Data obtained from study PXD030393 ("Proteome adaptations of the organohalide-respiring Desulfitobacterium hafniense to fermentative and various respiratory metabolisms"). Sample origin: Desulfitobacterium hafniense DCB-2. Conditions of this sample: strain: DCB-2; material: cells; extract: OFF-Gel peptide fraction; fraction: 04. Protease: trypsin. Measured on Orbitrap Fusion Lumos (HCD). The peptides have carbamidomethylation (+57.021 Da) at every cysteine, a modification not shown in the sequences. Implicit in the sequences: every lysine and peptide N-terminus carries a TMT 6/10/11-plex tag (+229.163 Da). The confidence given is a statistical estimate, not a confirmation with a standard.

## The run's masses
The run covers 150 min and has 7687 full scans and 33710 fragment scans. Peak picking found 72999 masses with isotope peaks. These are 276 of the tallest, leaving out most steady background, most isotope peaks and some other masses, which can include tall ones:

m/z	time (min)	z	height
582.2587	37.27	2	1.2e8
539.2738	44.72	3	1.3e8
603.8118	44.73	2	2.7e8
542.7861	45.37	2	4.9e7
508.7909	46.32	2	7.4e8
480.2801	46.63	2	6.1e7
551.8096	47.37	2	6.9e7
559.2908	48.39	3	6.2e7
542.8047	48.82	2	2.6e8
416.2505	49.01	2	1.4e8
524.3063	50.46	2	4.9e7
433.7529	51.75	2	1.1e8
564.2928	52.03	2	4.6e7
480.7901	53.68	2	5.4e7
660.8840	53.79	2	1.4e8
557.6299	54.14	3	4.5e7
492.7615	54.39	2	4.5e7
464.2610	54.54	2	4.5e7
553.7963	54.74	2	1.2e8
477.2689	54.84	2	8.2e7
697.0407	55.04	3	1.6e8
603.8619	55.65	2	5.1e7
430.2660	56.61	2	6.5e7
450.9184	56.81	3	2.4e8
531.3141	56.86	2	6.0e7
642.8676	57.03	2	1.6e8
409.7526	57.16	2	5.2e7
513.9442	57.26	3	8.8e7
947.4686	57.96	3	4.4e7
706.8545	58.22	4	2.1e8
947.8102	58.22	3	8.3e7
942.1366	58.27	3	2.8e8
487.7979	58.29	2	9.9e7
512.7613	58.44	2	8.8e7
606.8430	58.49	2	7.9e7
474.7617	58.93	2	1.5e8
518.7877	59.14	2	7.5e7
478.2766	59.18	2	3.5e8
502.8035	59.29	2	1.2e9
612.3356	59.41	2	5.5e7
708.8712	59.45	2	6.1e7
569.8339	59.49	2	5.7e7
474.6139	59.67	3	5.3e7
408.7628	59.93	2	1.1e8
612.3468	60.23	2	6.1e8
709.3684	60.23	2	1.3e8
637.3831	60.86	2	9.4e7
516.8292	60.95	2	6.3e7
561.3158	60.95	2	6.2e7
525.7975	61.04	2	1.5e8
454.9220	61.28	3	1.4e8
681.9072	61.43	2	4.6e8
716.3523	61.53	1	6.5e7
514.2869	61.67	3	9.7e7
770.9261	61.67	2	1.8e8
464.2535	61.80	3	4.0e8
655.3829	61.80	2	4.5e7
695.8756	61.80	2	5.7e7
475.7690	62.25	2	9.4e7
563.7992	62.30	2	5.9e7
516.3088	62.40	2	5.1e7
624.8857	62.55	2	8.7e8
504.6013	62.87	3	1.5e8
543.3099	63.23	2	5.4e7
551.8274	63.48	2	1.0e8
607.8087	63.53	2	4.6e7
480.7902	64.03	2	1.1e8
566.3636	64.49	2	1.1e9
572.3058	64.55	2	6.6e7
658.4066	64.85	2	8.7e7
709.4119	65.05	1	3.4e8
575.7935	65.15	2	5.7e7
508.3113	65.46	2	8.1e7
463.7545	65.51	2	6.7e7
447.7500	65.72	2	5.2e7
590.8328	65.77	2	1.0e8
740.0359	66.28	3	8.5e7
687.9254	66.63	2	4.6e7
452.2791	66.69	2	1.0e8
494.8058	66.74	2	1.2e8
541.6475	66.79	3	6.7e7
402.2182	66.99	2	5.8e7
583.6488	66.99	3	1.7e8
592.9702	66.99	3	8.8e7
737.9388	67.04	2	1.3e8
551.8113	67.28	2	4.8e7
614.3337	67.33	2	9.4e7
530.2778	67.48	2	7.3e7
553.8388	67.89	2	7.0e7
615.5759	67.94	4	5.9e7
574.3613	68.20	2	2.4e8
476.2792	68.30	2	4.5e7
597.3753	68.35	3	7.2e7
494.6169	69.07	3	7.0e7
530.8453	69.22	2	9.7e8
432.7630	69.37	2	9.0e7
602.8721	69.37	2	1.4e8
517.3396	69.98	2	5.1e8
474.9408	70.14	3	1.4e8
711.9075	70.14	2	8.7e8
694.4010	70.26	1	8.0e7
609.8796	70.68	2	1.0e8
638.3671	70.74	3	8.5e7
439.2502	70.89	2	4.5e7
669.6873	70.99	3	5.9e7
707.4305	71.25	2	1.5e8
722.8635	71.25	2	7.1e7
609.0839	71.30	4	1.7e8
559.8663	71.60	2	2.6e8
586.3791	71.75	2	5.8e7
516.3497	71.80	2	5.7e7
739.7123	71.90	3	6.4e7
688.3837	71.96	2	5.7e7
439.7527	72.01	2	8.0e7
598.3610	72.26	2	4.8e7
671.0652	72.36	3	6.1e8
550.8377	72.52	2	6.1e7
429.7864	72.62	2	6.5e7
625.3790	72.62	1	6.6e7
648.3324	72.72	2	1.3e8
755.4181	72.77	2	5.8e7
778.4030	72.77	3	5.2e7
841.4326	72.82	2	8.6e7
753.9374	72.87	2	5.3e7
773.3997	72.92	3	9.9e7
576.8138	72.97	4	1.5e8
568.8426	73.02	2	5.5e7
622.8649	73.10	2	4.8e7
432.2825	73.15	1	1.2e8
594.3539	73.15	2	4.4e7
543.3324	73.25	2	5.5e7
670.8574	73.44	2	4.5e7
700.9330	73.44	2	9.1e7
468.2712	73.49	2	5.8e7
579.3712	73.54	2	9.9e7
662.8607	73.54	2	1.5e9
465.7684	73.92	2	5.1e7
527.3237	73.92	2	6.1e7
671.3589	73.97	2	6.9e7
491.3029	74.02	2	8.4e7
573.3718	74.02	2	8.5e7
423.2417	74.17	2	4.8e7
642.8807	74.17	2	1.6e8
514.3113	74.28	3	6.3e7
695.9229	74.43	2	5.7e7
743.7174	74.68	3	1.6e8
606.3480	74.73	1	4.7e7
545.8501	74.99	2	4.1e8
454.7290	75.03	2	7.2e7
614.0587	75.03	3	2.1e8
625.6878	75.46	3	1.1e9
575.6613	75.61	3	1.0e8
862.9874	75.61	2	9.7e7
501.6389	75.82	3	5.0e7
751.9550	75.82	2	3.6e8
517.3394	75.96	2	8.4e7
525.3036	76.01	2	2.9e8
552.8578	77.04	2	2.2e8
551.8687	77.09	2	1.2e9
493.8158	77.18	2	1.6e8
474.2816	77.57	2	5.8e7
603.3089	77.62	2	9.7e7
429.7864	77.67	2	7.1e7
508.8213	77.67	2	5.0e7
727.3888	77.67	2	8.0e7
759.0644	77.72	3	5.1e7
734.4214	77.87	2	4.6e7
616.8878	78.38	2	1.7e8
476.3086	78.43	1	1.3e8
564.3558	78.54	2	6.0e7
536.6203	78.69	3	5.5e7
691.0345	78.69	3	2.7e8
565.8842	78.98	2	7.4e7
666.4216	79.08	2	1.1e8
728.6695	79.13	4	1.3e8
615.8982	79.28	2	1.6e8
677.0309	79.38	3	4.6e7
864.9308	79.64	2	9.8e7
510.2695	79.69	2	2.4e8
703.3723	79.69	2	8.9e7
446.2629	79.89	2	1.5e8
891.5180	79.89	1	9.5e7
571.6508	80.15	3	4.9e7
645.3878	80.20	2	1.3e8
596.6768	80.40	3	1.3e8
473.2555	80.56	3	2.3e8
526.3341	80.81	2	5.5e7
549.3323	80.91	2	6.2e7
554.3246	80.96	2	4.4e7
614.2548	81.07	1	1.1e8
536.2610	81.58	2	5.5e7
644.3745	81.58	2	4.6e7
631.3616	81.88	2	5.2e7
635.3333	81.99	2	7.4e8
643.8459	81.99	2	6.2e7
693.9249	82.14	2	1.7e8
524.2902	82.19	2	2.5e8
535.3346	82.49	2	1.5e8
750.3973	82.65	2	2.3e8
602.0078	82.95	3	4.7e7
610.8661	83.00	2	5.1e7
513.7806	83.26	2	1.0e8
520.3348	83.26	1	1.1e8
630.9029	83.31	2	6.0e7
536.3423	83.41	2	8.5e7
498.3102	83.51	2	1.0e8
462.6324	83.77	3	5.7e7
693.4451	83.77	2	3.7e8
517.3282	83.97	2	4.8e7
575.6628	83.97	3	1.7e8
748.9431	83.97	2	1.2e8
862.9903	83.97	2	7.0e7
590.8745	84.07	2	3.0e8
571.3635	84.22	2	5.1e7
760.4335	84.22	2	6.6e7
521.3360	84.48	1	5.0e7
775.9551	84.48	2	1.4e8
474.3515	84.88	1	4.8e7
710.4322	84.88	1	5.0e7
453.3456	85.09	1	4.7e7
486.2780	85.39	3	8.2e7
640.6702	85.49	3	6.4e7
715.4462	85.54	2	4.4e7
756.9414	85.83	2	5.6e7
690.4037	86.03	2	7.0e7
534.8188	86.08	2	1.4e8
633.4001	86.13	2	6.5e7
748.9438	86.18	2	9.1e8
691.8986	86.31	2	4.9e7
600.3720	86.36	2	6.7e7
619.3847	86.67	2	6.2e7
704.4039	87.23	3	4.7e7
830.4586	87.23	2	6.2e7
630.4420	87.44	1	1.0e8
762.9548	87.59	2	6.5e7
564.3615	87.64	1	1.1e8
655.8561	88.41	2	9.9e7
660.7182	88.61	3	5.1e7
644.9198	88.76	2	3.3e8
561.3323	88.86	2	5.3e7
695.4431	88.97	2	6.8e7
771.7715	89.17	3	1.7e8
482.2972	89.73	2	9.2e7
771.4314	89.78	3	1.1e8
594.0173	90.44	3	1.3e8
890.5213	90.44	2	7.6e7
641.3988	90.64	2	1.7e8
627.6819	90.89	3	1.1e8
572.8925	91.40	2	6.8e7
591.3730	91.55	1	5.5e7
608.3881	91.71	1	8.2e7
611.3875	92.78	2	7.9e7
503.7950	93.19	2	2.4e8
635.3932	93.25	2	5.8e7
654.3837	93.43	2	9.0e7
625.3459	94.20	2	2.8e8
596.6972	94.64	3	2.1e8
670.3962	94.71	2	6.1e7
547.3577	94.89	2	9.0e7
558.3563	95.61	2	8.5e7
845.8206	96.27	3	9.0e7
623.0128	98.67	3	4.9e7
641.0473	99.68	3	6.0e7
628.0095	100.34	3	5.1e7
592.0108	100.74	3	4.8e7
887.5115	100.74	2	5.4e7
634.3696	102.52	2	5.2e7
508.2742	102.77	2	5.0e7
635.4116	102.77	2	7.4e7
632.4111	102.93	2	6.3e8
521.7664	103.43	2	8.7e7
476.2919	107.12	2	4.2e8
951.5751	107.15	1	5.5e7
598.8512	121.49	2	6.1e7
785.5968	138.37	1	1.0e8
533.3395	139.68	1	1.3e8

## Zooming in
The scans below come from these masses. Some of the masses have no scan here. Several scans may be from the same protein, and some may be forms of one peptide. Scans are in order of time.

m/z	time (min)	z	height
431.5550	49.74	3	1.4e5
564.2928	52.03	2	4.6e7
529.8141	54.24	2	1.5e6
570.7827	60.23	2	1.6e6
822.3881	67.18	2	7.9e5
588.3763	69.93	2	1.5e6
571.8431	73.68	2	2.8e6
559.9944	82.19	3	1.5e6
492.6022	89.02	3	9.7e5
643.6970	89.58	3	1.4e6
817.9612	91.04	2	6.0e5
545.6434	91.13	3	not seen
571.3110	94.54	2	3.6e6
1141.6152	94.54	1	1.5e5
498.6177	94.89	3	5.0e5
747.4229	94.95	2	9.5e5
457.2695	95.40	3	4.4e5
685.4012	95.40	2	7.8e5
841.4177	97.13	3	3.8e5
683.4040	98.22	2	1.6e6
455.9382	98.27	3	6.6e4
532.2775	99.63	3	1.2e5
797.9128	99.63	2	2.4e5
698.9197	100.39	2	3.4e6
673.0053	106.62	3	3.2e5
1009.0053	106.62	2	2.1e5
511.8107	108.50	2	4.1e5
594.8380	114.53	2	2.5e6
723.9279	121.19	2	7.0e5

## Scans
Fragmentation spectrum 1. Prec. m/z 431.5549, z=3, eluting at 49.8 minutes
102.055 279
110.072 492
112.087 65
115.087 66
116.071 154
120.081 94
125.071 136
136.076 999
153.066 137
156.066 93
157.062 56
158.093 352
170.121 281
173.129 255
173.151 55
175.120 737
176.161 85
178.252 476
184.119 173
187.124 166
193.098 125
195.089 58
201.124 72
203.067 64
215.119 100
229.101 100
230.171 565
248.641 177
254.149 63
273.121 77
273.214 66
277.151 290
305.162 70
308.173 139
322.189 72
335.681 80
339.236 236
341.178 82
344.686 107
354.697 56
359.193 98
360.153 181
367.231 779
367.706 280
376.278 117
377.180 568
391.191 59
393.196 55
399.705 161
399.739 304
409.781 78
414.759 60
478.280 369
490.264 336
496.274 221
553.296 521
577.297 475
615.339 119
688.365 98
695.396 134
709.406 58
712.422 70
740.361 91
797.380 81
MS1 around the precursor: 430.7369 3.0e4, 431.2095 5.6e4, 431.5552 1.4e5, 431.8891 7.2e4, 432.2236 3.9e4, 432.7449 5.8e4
Identified fragments: no assignments
Peptide call: unknown

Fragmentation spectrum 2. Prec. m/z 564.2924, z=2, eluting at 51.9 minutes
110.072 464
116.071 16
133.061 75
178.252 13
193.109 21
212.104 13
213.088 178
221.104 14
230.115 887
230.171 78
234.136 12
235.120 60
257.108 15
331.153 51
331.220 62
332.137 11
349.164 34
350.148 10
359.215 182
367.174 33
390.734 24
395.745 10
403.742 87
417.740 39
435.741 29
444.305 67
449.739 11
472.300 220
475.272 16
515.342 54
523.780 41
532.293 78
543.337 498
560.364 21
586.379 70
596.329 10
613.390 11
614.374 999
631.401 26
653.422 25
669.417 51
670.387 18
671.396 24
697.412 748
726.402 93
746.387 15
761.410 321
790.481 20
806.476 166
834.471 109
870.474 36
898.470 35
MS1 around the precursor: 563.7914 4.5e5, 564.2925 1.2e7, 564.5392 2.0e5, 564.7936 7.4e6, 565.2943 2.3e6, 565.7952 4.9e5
Identified fragments: 133.061 y1 +N | 230.115 y2 +P | 367.174 y3 +H | 359.215 b1 +E | 472.300 b2 +L | 543.337 b3 +A | 614.374 b4 +A | 761.410 b5 +M(ox) | 898.470 b6 +H | 449.739 b6^2 | 212.104 y2-H2O | 213.088 y2-NH3 | 349.164 y3-H2O | 350.148 y3-NH3 | 697.412 b5-CH4SO | 834.471 b6-CH4SO | 331.220 a1 | 444.305 a2 | 515.342 a3 | 586.379 a4 | 870.474 a6 | 532.293 prec-CH4SO^2 | 235.120 int HP | 110.072 immonium H | 230.171 whole tag
Peptide call: ELAAM(ox)HPN - almost certain

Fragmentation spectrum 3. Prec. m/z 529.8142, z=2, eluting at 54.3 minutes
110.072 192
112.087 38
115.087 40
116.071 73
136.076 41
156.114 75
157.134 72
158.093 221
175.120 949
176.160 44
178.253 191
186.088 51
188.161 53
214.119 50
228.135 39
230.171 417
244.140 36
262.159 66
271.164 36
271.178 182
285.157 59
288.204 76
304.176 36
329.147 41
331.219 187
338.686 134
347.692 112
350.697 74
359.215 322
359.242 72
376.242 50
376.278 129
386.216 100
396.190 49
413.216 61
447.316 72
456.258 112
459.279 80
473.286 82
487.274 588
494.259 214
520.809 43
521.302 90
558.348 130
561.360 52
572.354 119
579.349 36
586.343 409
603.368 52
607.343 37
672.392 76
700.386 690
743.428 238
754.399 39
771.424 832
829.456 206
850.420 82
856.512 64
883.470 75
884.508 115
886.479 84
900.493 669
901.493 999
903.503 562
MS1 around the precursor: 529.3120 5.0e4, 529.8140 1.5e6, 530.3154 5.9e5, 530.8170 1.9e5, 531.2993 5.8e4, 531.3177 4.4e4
Identified fragments: 175.120 y1 +R | 288.204 y2 +I | 359.242 y3 +A | 473.286 y4 +N | 572.354 y5 +V | 359.215 b1 +E | 487.274 b2 +Q | 586.343 b3 +V | 700.386 b4 +N | 771.424 b5 +A | 884.508 b6 +I | 158.093 y1-NH3 | 271.178 y2-NH3 | 456.258 y4-NH3 | 754.399 b5-NH3 | 331.219 a1 | 459.279 a2 | 558.348 a3 | 672.392 a4 | 743.428 a5 | 856.512 a6 | 520.809 prec-H2O^2 | 521.302 prec-NH3^2 | 186.088 int NA | 214.119 int VN | 228.135 int QV | 285.157 int VNA | 413.216 int QVNA | 112.087 immonium R-NH3 | 230.171 whole tag
Peptide call: EQVNAIR - almost certain

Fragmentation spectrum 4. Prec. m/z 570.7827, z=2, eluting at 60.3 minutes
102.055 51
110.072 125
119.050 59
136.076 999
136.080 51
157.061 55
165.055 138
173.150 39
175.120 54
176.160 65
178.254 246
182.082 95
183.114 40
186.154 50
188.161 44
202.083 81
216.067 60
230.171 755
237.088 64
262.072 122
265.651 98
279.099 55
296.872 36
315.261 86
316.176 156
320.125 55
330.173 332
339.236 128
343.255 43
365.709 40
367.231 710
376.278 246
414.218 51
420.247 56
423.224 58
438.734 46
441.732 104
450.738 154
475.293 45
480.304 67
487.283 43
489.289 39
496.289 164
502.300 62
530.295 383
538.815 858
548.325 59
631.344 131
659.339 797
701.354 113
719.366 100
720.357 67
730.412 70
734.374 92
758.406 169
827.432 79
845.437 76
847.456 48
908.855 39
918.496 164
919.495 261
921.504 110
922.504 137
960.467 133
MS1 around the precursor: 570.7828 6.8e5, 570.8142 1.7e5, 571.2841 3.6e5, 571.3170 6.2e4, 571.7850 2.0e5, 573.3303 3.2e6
Identified fragments: 182.082 y1 +Y | 367.231 b1 +H | 530.295 b2 +Y | 659.339 b3 +E | 758.406 b4 +V | 845.437 b5 +S | 423.224 b5^2 | 279.099 y2-NH3 | 827.432 b5-H2O | 414.218 b5-H2O^2 | 339.236 a1 | 502.300 a2 | 631.344 a3 | 730.412 a4 | 102.055 immonium E | 110.072 immonium H | 136.076 immonium Y | 230.171 whole tag
Peptide call: HYEVSNY - almost certain

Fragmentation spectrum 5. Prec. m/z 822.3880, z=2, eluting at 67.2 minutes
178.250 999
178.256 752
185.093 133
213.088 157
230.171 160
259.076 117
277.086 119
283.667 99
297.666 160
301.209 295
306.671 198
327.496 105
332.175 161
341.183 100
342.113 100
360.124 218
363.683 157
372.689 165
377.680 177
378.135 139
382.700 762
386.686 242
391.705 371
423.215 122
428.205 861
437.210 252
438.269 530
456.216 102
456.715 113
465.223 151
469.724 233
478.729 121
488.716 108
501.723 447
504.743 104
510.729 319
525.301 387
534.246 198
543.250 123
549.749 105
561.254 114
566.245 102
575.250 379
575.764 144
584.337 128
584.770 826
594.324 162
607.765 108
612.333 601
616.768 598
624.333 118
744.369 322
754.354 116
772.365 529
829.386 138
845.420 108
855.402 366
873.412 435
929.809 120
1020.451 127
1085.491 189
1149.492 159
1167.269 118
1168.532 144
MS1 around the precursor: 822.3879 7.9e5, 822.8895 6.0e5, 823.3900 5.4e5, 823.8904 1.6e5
Identified fragments: 624.333 y5 | 301.209 b1 +A | 438.269 b2 +H | 525.301 b3 +S | 612.333 b4 +S | 772.365 b5 +C | 873.412 b6 +T | 437.210 b6^2 | 1020.451 b7 +M(ox) | 510.729 b7^2 | 1149.492 b8 +E | 575.250 b8^2 | 594.324 b4-H2O | 754.354 b5-H2O | 855.402 b6-H2O | 428.205 b6-H2O^2 | 501.723 b7-H2O^2 | 1085.491 b8-CH4SO | 566.245 b8-H2O^2 | 616.768 b9-H2O^2 | 584.337 a4 | 744.369 a5 | 845.420 a6 | 259.076 int M(ox)E-H2O | 277.086 int M(ox)E | 360.124 int TM(ox)E-H2O | 378.135 int TM(ox)E | 230.171 whole tag
Peptide call: AHSSCTM(ox)ETVLY - almost certain

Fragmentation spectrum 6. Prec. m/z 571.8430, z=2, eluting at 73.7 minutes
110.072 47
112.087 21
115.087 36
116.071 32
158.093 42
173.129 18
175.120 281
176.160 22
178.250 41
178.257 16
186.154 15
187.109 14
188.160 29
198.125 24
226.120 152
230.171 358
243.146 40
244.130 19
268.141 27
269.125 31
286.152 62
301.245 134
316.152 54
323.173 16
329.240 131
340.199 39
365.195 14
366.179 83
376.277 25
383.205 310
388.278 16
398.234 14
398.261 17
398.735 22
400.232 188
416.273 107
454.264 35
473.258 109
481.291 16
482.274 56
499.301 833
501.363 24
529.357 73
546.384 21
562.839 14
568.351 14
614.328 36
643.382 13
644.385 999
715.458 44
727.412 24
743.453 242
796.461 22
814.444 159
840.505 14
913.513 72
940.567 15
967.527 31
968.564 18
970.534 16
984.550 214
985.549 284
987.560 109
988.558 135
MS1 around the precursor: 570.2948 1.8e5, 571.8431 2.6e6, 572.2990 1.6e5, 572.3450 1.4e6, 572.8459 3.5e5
Identified fragments: 175.120 y1 +R | 400.232 y3 +PQ | 499.301 y4 +V | 614.328 y5 +D | 727.412 y6 +L | 814.444 y7 +S | 329.240 b1 +V | 416.273 b2 +S | 529.357 b3 +L | 644.385 b4 +D | 743.453 b5 +V | 840.505 b6 +P | 968.564 b7 +Q | 158.093 y1-NH3 | 286.152 y2-NH3 | 383.205 y3-NH3 | 481.291 y4-H2O | 482.274 y4-NH3 | 398.261 b2-H2O | 301.245 a1 | 388.278 a2 | 501.363 a3 | 715.458 a5 | 940.567 a7 | 562.839 prec-H2O^2 | 198.125 int PQ-CO | 226.120 int PQ | 316.152 int SLD | 112.087 immonium R-NH3 | 230.171 whole tag
Peptide call: VSLDVPQR - almost certain

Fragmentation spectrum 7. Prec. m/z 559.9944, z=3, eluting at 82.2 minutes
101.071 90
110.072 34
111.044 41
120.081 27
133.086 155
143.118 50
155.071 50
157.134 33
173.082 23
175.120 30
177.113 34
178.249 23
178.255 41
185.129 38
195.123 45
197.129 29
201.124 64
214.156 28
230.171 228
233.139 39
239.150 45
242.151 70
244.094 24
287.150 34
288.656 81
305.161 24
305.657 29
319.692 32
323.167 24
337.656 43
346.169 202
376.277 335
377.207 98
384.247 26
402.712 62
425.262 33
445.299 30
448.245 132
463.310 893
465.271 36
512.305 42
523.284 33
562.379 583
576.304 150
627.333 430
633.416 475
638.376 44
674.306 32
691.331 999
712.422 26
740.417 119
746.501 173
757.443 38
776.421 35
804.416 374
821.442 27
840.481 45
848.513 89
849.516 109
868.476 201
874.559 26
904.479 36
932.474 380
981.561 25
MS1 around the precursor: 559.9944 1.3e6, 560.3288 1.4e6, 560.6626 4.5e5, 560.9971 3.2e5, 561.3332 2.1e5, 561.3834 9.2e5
Identified fragments: 376.277 y1 +K | 463.310 y2 +S | 562.379 y3 +V | 633.416 y4 +A | 746.501 y5 +L | 874.559 y6 +Q | 377.207 b1 +M(ox) | 448.245 b2 +A | 576.304 b3 +Q | 691.331 b4 +D | 804.416 b5 +L | 932.474 b6 +Q | 445.299 y2-H2O | 384.247 b2-CH4SO | 512.305 b3-CH4SO | 627.333 b4-CH4SO | 674.306 b4-NH3 | 740.417 b5-CH4SO | 868.476 b6-CH4SO | 981.561 b7-CH4SO | 776.421 a5 | 904.479 a6 | 157.134 int LA-CO | 185.129 int LA | 214.156 int LQ-CO | 242.151 int LQ | 244.094 int QD | 101.071 immonium Q | 230.171 whole tag
Peptide call: M(ox)AQDLQLAVSK - almost certain

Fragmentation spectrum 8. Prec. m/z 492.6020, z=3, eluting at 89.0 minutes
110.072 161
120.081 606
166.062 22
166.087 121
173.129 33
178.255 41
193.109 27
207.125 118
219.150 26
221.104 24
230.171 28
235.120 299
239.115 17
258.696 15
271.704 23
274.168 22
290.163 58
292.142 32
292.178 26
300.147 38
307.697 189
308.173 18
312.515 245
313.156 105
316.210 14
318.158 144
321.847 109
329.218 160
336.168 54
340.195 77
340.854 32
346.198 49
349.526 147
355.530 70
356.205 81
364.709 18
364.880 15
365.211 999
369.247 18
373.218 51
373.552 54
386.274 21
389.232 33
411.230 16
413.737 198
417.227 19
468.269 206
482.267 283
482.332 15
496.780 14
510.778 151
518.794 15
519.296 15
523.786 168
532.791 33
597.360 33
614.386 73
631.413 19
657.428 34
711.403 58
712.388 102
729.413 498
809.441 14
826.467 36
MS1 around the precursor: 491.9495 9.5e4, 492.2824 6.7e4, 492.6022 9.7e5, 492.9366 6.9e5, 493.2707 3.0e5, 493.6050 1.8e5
Identified fragments: 166.087 y1 +F | 313.156 y2 +F | 386.274 b1 +R | 614.386 b3 +LD | 307.697 b3^2 | 729.413 b4 +D | 365.211 b4^2 | 826.467 b5 +P | 413.737 b5^2 | 482.267 b6^2 +H | 532.791 b7^2 +T | 482.332 b2-NH3 | 597.360 b3-NH3 | 711.403 b4-H2O | 712.388 b4-NH3 | 356.205 b4-H2O^2 | 809.441 b5-NH3 | 523.786 b7-H2O^2 | 207.125 int PH-CO | 221.104 int HT-H2O | 235.120 int PH | 239.115 int HT | 318.158 int PHT-H2O | 336.168 int PHT | 110.072 immonium H | 120.081 immonium F | 230.171 whole tag
Peptide call: RLDDPHTVFF - almost certain

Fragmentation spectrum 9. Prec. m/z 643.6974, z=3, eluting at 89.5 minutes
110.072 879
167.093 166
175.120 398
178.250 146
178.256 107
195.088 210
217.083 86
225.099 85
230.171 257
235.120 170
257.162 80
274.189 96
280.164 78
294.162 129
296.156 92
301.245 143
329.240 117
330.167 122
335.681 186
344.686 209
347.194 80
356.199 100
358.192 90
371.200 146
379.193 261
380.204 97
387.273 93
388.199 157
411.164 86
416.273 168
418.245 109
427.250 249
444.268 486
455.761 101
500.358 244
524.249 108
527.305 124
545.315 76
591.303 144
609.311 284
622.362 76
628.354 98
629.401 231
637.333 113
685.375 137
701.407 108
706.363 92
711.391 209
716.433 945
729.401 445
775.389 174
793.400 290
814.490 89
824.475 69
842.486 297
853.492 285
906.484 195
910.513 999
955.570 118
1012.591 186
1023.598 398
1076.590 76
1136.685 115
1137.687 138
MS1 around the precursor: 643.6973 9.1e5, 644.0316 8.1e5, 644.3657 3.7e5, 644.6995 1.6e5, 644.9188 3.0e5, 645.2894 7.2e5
Identified fragments: 175.120 y1 +R | 274.189 y2 +V | 387.273 y3 +L | 500.358 y4 +I | 629.401 y5 +E | 716.433 y6 +S | 853.492 y7 +H | 427.250 y7^2 | 910.513 y8 +G | 455.761 y8^2 | 1023.598 y9 +L | 1136.685 y10 +L | 329.240 b1 +V | 444.268 b2 +D | 591.303 b3 +M(ox) | 793.400 b5 +TT | 906.484 b6 +L | 1076.590 b8 +LG | 257.162 y2-NH3 | 418.245 y7-H2O^2 | 527.305 b3-CH4SO | 628.354 b4-CH4SO | 729.401 b5-CH4SO | 775.389 b5-H2O | 842.486 b6-CH4SO | 955.570 b7-CH4SO | 1012.591 b8-CH4SO | 706.363 b11-H2O^2 | 301.245 a1 | 416.273 a2 | 622.362 prec-CH4SO^3 | 167.093 int GH-CO | 195.088 int GH | 217.083 int SE | 225.099 int HS | 330.167 int SEI | 411.164 int GHSE | 110.072 immonium H | 230.171 whole tag | 1137.687 y10 13C
Peptide call: VDM(ox)TTLLGHSEILVR - almost certain

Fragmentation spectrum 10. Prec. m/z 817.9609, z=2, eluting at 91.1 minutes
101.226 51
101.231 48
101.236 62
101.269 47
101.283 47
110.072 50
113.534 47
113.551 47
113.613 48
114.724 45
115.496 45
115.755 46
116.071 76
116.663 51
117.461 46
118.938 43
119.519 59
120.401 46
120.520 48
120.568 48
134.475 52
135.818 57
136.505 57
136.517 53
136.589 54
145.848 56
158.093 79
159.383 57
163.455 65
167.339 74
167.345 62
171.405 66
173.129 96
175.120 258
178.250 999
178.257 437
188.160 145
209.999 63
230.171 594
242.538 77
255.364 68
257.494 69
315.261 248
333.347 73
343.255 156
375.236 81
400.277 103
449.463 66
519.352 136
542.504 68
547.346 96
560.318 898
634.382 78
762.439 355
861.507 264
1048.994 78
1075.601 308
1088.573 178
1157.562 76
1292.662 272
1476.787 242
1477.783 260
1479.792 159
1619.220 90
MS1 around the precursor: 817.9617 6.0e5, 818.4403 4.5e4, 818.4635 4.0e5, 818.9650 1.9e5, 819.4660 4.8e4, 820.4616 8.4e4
Identified fragments: 175.120 y1 +R | 375.236 y3 +SI | 560.318 y5 +GQ | 1088.573 y10 | 1292.662 y12 +GF | 343.255 b1 +L | 400.277 b2 +G | 547.346 b3 +F | 634.382 b4 +S | 762.439 b5 +Q | 861.507 b6 +V | 1075.601 b8 +VD | 158.093 y1-NH3 | 315.261 a1 | 519.352 a3 | 230.171 whole tag
Peptide call: LGFSQVVDGQSIR - almost certain

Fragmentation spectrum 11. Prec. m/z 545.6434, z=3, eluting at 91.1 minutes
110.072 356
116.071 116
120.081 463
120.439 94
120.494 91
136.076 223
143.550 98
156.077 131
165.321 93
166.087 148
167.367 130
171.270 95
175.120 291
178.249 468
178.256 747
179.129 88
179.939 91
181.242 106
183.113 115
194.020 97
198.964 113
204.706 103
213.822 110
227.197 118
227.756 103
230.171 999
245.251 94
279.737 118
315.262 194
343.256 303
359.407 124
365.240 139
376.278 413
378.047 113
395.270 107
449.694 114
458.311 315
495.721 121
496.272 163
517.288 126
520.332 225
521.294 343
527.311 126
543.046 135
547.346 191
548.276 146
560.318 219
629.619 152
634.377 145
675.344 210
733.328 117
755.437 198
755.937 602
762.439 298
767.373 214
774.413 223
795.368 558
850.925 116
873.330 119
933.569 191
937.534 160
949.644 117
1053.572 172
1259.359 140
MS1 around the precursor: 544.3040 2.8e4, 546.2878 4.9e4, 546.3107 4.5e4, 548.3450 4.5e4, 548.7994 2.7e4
The same neutral mass as scan 10, in a different charge state and at about the same time. Shared peaks include that scan's b1, b3, b4, b5, y1 and y5.
Identified fragments: 175.120 y1 +R | 560.318 y5 | 675.344 y6 +D | 774.413 y7 +V | 343.256 b1 +L | 547.346 b3 +GF | 634.377 b4 +S | 762.439 b5 +Q | 315.262 a1 | 120.081 immonium F | 230.171 whole tag
Peptide call: LGFSQVVDGQSIR - almost certain

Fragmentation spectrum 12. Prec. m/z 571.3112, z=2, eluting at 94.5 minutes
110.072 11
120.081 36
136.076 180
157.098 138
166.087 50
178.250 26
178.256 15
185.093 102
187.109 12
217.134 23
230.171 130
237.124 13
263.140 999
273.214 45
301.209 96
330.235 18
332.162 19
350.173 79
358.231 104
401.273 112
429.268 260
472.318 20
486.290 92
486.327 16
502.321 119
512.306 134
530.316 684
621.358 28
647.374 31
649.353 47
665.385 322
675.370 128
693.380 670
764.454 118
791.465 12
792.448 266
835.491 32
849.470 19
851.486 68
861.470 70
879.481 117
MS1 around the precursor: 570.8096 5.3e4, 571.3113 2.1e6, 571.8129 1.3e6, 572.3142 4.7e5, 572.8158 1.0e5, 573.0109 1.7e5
Identified fragments: 166.087 y1 +F | 263.140 y2 +P | 350.173 y3 +S | 301.209 b1 +A | 358.231 b2 +G | 429.268 b3 +A | 530.316 b4 +T | 693.380 b5 +Y | 792.448 b6 +V | 879.481 b7 +S | 332.162 y3-H2O | 512.306 b4-H2O | 675.370 b5-H2O | 861.470 b7-H2O | 273.214 a1 | 330.235 a2 | 401.273 a3 | 502.321 a4 | 665.385 a5 | 764.454 a6 | 851.486 a7 | 157.098 int SP-CO | 185.093 int SP | 187.109 int VS | 120.081 immonium F | 136.076 immonium Y | 230.171 whole tag
Peptide call: AGATYVSPF - almost certain

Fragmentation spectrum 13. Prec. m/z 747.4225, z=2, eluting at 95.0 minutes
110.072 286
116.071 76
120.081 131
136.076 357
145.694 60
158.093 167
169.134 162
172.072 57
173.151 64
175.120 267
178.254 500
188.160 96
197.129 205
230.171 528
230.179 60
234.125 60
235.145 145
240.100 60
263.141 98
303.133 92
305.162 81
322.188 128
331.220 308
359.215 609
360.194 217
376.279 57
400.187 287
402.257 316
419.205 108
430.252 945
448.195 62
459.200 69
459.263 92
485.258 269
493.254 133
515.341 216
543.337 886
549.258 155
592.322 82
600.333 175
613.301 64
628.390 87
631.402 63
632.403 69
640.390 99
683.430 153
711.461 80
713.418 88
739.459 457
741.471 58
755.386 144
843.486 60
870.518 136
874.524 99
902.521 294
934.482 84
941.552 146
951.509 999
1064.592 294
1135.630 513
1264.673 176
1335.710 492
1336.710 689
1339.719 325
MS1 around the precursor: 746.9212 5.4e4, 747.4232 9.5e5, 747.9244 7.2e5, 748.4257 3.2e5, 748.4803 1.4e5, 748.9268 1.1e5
Identified fragments: 175.120 y1 +R | 322.188 y2 +F | 493.254 y4 +GN | 592.322 y5 +V | 755.386 y6 +Y | 951.509 y8 +PV | 1064.592 y9 +L | 1135.630 y10 +A | 359.215 b1 +E | 430.252 b2 +A | 543.337 b3 +L | 640.390 b4 +P | 739.459 b5 +V | 902.521 b6 +Y | 158.093 y1-NH3 | 305.162 y2-NH3 | 419.205 y3-NH3 | 934.482 y8-NH3 | 331.220 a1 | 402.257 a2 | 515.341 a3 | 711.461 a5 | 874.524 a6 | 169.134 int PV-CO | 172.072 int GN | 197.129 int PV | 235.145 int VY-CO | 263.141 int VY | 360.194 int PVY | 459.263 int PVYV | 120.081 immonium F | 136.076 immonium Y | 230.171 whole tag
Peptide call: EALPVYVGNFR - almost certain

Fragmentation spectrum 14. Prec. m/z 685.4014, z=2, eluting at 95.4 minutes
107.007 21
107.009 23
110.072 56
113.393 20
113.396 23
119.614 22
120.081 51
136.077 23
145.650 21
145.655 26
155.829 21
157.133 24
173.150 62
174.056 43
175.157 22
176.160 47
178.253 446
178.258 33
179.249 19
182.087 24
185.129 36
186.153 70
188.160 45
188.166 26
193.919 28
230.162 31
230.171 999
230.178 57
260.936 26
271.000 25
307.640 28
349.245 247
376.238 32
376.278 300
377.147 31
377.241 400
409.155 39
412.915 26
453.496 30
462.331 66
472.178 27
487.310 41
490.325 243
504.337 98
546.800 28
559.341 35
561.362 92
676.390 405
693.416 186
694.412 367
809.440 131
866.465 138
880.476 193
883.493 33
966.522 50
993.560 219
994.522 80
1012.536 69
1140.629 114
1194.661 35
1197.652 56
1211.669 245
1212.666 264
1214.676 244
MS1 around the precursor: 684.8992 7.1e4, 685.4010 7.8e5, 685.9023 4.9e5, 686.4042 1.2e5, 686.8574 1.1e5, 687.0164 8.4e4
Identified fragments: 376.278 y1 +K | 504.337 y2 +Q | 694.412 y3 +W(kyn) | 809.440 y4 +D | 880.476 y5 +A | 993.560 y6 +L | 377.241 b1 +F | 490.325 b2 +L | 561.362 b3 +A | 676.390 b4 +D | 866.465 b5 +W(kyn) | 994.522 b6 +Q | 487.310 y2-NH3 | 349.245 a1 | 462.331 a2 | 157.133 int LA-CO | 185.129 int LA | 377.147 int ADW(kyn) | 120.081 immonium F | 230.171 whole tag
Peptide call: FLADW(kyn)QK - highly likely

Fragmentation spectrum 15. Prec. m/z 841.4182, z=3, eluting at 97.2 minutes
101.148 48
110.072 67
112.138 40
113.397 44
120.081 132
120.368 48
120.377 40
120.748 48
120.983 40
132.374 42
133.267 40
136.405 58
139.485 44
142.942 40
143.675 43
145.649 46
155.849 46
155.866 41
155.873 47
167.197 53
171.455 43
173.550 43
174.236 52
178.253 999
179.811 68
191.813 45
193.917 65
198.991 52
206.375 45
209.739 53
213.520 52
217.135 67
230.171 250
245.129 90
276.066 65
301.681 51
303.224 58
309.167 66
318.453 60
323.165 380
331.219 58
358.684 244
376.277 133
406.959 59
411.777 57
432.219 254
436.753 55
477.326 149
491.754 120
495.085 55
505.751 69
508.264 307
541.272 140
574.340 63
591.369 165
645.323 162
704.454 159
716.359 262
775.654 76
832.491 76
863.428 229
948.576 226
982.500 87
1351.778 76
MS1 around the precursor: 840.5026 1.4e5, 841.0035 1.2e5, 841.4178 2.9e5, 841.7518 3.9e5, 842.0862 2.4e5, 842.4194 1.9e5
Identified fragments: 376.277 y1 +K | 477.326 y2 +T | 591.369 y3 +N | 704.454 y4 +L | 948.576 y6 +PF | 508.264 b2 +YD | 645.323 b3 +H | 323.165 b3^2 | 716.359 b4 +A | 358.684 b4^2 | 863.428 b5 +F | 432.219 b5^2 | 505.751 b6^2 +F | 541.272 b7^2 +A | 574.340 y3-NH3 | 217.135 int PF-CO | 245.129 int PF | 276.066 int CD | 110.072 immonium H | 120.081 immonium F | 230.171 whole tag
Peptide call: YDHAFFAACDM(ox)PFLNTK - almost certain

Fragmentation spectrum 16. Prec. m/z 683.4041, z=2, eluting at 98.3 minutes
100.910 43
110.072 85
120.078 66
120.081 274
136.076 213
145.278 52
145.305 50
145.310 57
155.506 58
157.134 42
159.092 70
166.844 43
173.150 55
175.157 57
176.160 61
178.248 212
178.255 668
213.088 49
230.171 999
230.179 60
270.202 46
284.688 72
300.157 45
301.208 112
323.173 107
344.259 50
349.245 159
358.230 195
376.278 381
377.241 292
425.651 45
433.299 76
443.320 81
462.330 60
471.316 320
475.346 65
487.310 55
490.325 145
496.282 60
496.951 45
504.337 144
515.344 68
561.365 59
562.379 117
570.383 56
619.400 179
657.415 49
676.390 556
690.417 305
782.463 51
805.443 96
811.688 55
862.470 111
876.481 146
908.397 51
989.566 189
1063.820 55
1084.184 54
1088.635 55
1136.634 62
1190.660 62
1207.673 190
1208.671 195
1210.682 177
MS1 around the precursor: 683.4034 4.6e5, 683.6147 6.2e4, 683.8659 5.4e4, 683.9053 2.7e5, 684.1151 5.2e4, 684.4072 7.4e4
Compared with scan 14, the neutral mass is about 3.99 Da lighter. Recurring here: scan 14's b1, b2, b3, b4, y1 and y2. Moved by the same mass: scan 14's b5 to 862.470, y3 to 690.417, y4 to 805.443, y5 to 876.481, y6 to 989.566.
Identified fragments: 376.278 y1 +K | 504.337 y2 +Q | 690.417 y3 +W | 805.443 y4 +D | 876.481 y5 +A | 989.566 y6 +L | 377.241 b1 +F | 490.325 b2 +L | 561.365 b3 +A | 676.390 b4 +D | 862.470 b5 +W | 487.310 y2-NH3 | 349.245 a1 | 462.330 a2 | 300.157 int LAD | 120.081 immonium F | 159.092 immonium W | 230.171 whole tag
Peptide call: FLADWQK - almost certain

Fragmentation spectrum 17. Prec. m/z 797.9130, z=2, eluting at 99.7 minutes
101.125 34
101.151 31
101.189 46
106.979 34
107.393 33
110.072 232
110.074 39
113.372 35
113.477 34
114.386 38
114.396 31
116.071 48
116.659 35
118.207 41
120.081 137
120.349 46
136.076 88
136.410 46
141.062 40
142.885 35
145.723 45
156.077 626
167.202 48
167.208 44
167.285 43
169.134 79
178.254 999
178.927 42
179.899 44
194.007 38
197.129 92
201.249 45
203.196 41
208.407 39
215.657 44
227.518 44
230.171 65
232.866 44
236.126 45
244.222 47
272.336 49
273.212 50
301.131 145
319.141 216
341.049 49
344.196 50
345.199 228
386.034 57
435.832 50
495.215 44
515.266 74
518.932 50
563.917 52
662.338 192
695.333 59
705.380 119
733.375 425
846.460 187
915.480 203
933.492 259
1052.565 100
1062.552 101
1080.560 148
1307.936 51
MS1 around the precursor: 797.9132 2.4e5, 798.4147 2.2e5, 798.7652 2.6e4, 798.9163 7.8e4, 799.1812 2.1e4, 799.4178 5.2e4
Identified fragments: 156.077 y1 +H | 319.141 y2 +Y | 515.266 y4 +PV | 345.199 b1 +D | 662.338 b4 +PYG | 733.375 b5 +A | 846.460 b6 +I | 933.492 b7 +S | 1080.560 b8 +F | 301.131 y2-H2O | 915.480 b7-H2O | 1062.552 b8-H2O | 705.380 a5 | 1052.565 a8 | 169.134 int PV-CO | 197.129 int PV | 344.196 int FPV | 110.072 immonium H | 120.081 immonium F | 136.076 immonium Y | 230.171 whole tag
Peptide call: DPYGAISFPVYH - almost certain

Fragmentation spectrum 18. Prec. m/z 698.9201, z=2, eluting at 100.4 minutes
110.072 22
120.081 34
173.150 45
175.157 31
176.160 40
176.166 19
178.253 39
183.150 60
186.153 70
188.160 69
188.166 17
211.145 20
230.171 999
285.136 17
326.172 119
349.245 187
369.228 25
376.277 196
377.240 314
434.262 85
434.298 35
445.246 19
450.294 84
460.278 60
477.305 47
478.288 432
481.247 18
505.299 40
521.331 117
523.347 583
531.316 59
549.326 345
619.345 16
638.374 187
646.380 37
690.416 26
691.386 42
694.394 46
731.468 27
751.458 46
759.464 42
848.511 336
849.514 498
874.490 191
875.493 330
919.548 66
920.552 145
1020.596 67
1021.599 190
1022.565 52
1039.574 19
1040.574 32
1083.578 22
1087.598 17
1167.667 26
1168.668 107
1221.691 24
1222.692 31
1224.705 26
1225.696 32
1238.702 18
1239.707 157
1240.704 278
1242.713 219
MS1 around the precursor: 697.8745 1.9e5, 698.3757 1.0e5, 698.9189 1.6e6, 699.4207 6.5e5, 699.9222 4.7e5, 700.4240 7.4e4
Identified fragments: 376.277 y1 +K | 523.347 y2 +F | 638.374 y3 +D | 751.458 y4 +I | 848.511 y5 +P | 919.548 y6 +A | 460.278 y6^2 | 1020.596 y7 +T | 377.240 b1 +F | 478.288 b2 +T | 549.326 b3 +A | 646.380 b4 +P | 759.464 b5 +I | 874.490 b6 +D | 531.316 b3-H2O | 349.245 a1 | 450.294 a2 | 521.331 a3 | 731.468 a5 | 183.150 int PI-CO | 211.145 int PI | 326.172 int PID | 120.081 immonium F | 230.171 whole tag
Peptide call: FTAPIDFK - almost certain

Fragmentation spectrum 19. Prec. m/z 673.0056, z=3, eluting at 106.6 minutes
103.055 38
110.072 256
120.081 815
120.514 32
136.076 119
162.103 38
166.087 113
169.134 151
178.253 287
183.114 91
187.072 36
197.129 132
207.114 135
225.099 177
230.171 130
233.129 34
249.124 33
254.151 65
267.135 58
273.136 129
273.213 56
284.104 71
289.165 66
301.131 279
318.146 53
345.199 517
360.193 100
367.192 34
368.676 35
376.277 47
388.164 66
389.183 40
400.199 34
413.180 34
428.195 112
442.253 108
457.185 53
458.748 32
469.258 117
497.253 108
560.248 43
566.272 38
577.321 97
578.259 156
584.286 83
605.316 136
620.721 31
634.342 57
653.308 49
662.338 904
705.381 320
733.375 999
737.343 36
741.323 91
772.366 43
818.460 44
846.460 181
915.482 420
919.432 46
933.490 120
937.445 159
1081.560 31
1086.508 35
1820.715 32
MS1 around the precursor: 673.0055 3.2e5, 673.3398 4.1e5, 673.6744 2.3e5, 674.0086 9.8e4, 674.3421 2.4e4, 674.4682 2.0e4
Against scan 17, this peptide measures about 422.18 Da heavier. Shared peaks include that scan's b1, b4, b5, b6 and b7. Shifted by that mass: that scan's y1 to 578.259 (y5 here), y2 to 741.323 (y6 here), y4 to 937.445 (y8 here).
Identified fragments: 166.087 y1 +F | 267.135 y2 +T | 578.259 y5 +HSS | 741.323 y6 +Y | 937.445 y8 +PV | 345.199 b1 +D | 442.253 b2 +P | 605.316 b3 +Y | 662.338 b4 +G | 733.375 b5 +A | 846.460 b6 +I | 933.490 b7 +S | 249.124 y2-H2O | 560.248 y5-H2O | 919.432 y8-H2O | 915.482 b7-H2O | 577.321 a3 | 634.342 a4 | 705.381 a5 | 818.460 a6 | 169.134 int PV-CO | 197.129 int PV | 225.099 int HS | 273.136 int YH-CO | 301.131 int YH | 318.146 int PYG | 360.193 int PVY | 388.164 int YHS | 389.183 int PYGA | 400.199 int VYH | 413.180 int HSST | 497.253 int PVYH | 584.286 int PVYHS | 110.072 immonium H | 120.081 immonium F | 136.076 immonium Y | 230.171 whole tag
Peptide call: DPYGAISFPVYHSSTF - almost certain

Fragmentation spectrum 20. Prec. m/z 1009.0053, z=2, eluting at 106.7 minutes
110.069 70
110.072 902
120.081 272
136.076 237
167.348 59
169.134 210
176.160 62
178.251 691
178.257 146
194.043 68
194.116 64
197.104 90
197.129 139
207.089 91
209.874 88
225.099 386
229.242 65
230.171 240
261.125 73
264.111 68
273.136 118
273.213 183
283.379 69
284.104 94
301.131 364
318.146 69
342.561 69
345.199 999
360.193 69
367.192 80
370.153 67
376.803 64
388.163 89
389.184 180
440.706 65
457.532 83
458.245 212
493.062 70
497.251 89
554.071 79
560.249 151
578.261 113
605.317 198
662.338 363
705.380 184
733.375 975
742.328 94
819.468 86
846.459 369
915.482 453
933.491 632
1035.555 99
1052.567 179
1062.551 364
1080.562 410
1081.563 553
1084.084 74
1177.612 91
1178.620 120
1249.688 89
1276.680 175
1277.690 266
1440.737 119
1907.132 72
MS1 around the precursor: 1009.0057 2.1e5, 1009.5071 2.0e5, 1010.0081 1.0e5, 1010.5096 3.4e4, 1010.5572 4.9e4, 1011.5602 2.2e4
Same neutral mass as scan 19, at another charge and at about the same time. Recurring here: that scan's b1, b3, b4, b5, b6, b7 and y5.
Identified fragments: 578.261 y5 | 345.199 b1 +D | 605.317 b3 +PY | 662.338 b4 +G | 733.375 b5 +A | 846.459 b6 +I | 933.491 b7 +S | 1080.562 b8 +F | 1177.612 b9 +P | 1276.680 b10 +V | 560.249 y5-H2O | 915.482 b7-H2O | 1062.551 b8-H2O | 705.380 a5 | 1052.567 a8 | 169.134 int PV-CO | 197.104 int HS-CO | 197.129 int PV | 207.089 int HS-H2O | 225.099 int HS | 261.125 int PY | 273.136 int YH-CO | 301.131 int YH | 318.146 int PYG | 360.193 int PVY | 370.153 int YHS-H2O | 388.163 int YHS | 389.184 int PYGA | 497.251 int PVYH | 110.072 immonium H | 120.081 immonium F | 136.076 immonium Y | 230.171 whole tag | 1081.563 b8 13C | 1178.620 b9 13C | 1277.690 b10 13C
Peptide call: DPYGAISFPVYHSSTF - almost certain

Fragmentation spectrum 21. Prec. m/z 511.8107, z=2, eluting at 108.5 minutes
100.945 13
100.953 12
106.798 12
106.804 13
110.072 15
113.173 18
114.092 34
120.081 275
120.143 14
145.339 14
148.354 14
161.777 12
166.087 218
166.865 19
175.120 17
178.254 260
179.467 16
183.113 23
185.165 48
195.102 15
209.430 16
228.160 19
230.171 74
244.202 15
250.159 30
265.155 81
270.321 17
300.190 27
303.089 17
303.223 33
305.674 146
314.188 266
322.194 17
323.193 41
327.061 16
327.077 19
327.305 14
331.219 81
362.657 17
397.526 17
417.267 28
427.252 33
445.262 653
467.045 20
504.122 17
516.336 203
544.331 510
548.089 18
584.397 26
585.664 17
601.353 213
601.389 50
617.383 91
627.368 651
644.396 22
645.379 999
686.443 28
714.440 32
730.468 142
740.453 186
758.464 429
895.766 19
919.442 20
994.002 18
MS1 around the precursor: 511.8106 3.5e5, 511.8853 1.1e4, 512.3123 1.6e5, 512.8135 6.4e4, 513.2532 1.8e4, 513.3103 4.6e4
Identified fragments: 166.087 y1 +F | 265.155 y2 +V | 331.219 b1 +T | 445.262 b2 +N | 544.331 b3 +V | 645.379 b4 +T | 758.464 b5 +L | 427.252 b2-H2O | 627.368 b4-H2O | 740.453 b5-H2O | 303.223 a1 | 417.267 a2 | 516.336 a3 | 617.383 a4 | 730.468 a5 | 120.081 immonium F | 230.171 whole tag
Peptide call: TNVTLVF - almost certain

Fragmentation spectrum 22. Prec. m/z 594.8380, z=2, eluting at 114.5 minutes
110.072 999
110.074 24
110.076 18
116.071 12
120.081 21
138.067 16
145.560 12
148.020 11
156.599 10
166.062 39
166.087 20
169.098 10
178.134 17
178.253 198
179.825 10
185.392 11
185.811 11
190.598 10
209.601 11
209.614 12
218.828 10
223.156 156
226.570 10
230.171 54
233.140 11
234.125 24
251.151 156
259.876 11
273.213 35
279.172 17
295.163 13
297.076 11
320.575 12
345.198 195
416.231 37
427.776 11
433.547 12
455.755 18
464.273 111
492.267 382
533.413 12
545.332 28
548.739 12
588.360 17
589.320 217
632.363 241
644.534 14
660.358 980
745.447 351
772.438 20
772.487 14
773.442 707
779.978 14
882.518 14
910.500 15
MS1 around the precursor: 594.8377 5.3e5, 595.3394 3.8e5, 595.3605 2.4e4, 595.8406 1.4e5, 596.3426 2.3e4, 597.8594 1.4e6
Identified fragments: 166.087 y1 +F | 279.172 y2 +L | 416.231 y3 +H | 345.198 b1 +D | 492.267 b2 +F | 589.320 b3 +P | 660.358 b4 +A | 773.442 b5 +I | 910.500 b6 +H | 455.755 b6^2 | 464.273 a2 | 632.363 a4 | 745.447 a5 | 169.098 int PA | 223.156 int IH-CO | 251.151 int IH | 110.072 immonium H | 120.081 immonium F | 230.171 whole tag
Peptide call: DFPAIHLF - almost certain

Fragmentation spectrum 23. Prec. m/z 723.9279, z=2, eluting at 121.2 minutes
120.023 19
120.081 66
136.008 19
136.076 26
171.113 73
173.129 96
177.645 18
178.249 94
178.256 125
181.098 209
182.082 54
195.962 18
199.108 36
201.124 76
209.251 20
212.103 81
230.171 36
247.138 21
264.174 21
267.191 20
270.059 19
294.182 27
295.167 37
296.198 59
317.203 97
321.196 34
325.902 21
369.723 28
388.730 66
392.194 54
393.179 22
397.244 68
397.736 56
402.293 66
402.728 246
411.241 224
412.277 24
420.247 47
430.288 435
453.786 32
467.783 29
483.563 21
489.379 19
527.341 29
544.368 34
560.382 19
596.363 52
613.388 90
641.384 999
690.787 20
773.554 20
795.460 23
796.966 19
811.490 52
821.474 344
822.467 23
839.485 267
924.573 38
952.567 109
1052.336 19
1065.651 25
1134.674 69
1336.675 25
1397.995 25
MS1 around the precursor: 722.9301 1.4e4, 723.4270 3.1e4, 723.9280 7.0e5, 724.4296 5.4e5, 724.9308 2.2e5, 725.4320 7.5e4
Identified fragments: 182.082 y1 +Y | 295.167 y2 +L | 317.203 b1 +S | 430.288 b2 +L | 527.341 b3 +P | 641.384 b4 +N | 839.485 b6 +PT | 952.567 b7 +I | 1065.651 b8 +L | 412.277 b2-H2O | 821.474 b6-H2O | 1134.674 b9-H2O | 402.293 a2 | 613.388 a4 | 811.490 a6 | 924.573 a7 | 171.113 int PT-CO | 173.129 int LS-CO | 181.098 int PT-H2O | 199.108 int PT | 201.124 int LS | 212.103 int PN | 136.076 immonium Y | 230.171 whole tag
Peptide call: SLPNPTILSLY - almost certain

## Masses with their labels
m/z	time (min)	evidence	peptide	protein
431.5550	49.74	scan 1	unlabelled	-
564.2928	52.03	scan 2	ELAAM(ox)HPN	tal
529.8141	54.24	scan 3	EQVNAIR	Flagellar motor switch protein FliM (B8FTQ9)
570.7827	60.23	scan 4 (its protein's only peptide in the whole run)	HYEVSNY	Heme chaperone HemW (B8FUP1) (rests on one peptide)
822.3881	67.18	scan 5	AHSSCTM(ox)ETVLY	Methyltransferase FkbM family (B8FTU0)
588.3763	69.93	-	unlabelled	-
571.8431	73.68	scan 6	VSLDVPQR	prfB
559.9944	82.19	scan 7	M(ox)AQDLQLAVSK	Methyl-accepting chemotaxis sensory transducer (B8FPD3)
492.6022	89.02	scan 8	RLDDPHTVFF	Carboxyl-terminal protease (B8FVN0)
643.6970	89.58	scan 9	VDM(ox)TTLLGHSEILVR	Flagellar motor switch protein FliM (B8FTQ9)
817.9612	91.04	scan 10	LGFSQVVDGQSIR	Methyltransferase FkbM family (B8FTU0)
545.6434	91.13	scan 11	LGFSQVVDGQSIR	Methyltransferase FkbM family (B8FTU0)
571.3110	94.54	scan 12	AGATYVSPF	tal
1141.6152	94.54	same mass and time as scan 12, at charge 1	AGATYVSPF	tal
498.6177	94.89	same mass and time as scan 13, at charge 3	EALPVYVGNFR	Flagellar motor switch protein FliM (B8FTQ9)
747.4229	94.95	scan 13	EALPVYVGNFR	Flagellar motor switch protein FliM (B8FTQ9)
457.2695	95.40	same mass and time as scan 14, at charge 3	FLADW(kyn)QK	tal
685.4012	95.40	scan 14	FLADW(kyn)QK	tal
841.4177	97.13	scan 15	YDHAFFAACDM(ox)PFLNTK	mobA
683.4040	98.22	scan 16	FLADWQK	tal
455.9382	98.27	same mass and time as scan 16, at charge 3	FLADWQK	tal
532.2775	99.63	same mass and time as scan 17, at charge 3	DPYGAISFPVYH	Cystathionine gamma-synthase (B8G2C1)
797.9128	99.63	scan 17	DPYGAISFPVYH	Cystathionine gamma-synthase (B8G2C1)
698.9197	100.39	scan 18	FTAPIDFK	Carboxyl-terminal protease (B8FVN0)
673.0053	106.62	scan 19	DPYGAISFPVYHSSTF	Cystathionine gamma-synthase (B8G2C1)
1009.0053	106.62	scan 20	DPYGAISFPVYHSSTF	Cystathionine gamma-synthase (B8G2C1)
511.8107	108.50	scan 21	TNVTLVF	tal
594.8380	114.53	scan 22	DFPAIHLF	mobA
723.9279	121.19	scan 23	SLPNPTILSLY	Flagellar motor switch protein FliM (B8FTQ9)

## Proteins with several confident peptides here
- Scans 2, 12, 14, 16 and 21: 4 peptides of Probable transaldolase (tal, B8FZ81). These scans cover residues 72-79, 104-110, 121-129 and 205-211 of its 213 residues.
- Scans 3, 9, 13 and 23: 4 peptides of Flagellar motor switch protein FliM (Dhaf_4143, B8FTQ9). These scans cover residues 96-106, 245-251, 259-273 and 292-302 of its 331 residues.
- Scans 5, 10 and 11: 2 peptides of Methyltransferase FkbM family (Dhaf_4174, B8FTU0). These scans cover residues 118-130 and 366-377 of its 385 residues.
- Scans 8 and 18: 2 peptides of Carboxyl-terminal protease (Dhaf_4427, B8FVN0). These scans cover residues 75-84 and 473-480 of its 554 residues.
- Scans 15 and 22: 2 peptides of Probable molybdenum cofactor guanylyltransferase (mobA, B8FNT0). These scans cover residues 94-110 and 179-186 of its 207 residues.
- Scans 17, 19 and 20: 2 peptides of Cystathionine gamma-synthase (Dhaf_1383, B8G2C1). These scans cover residues 15-30 of its 376 residues.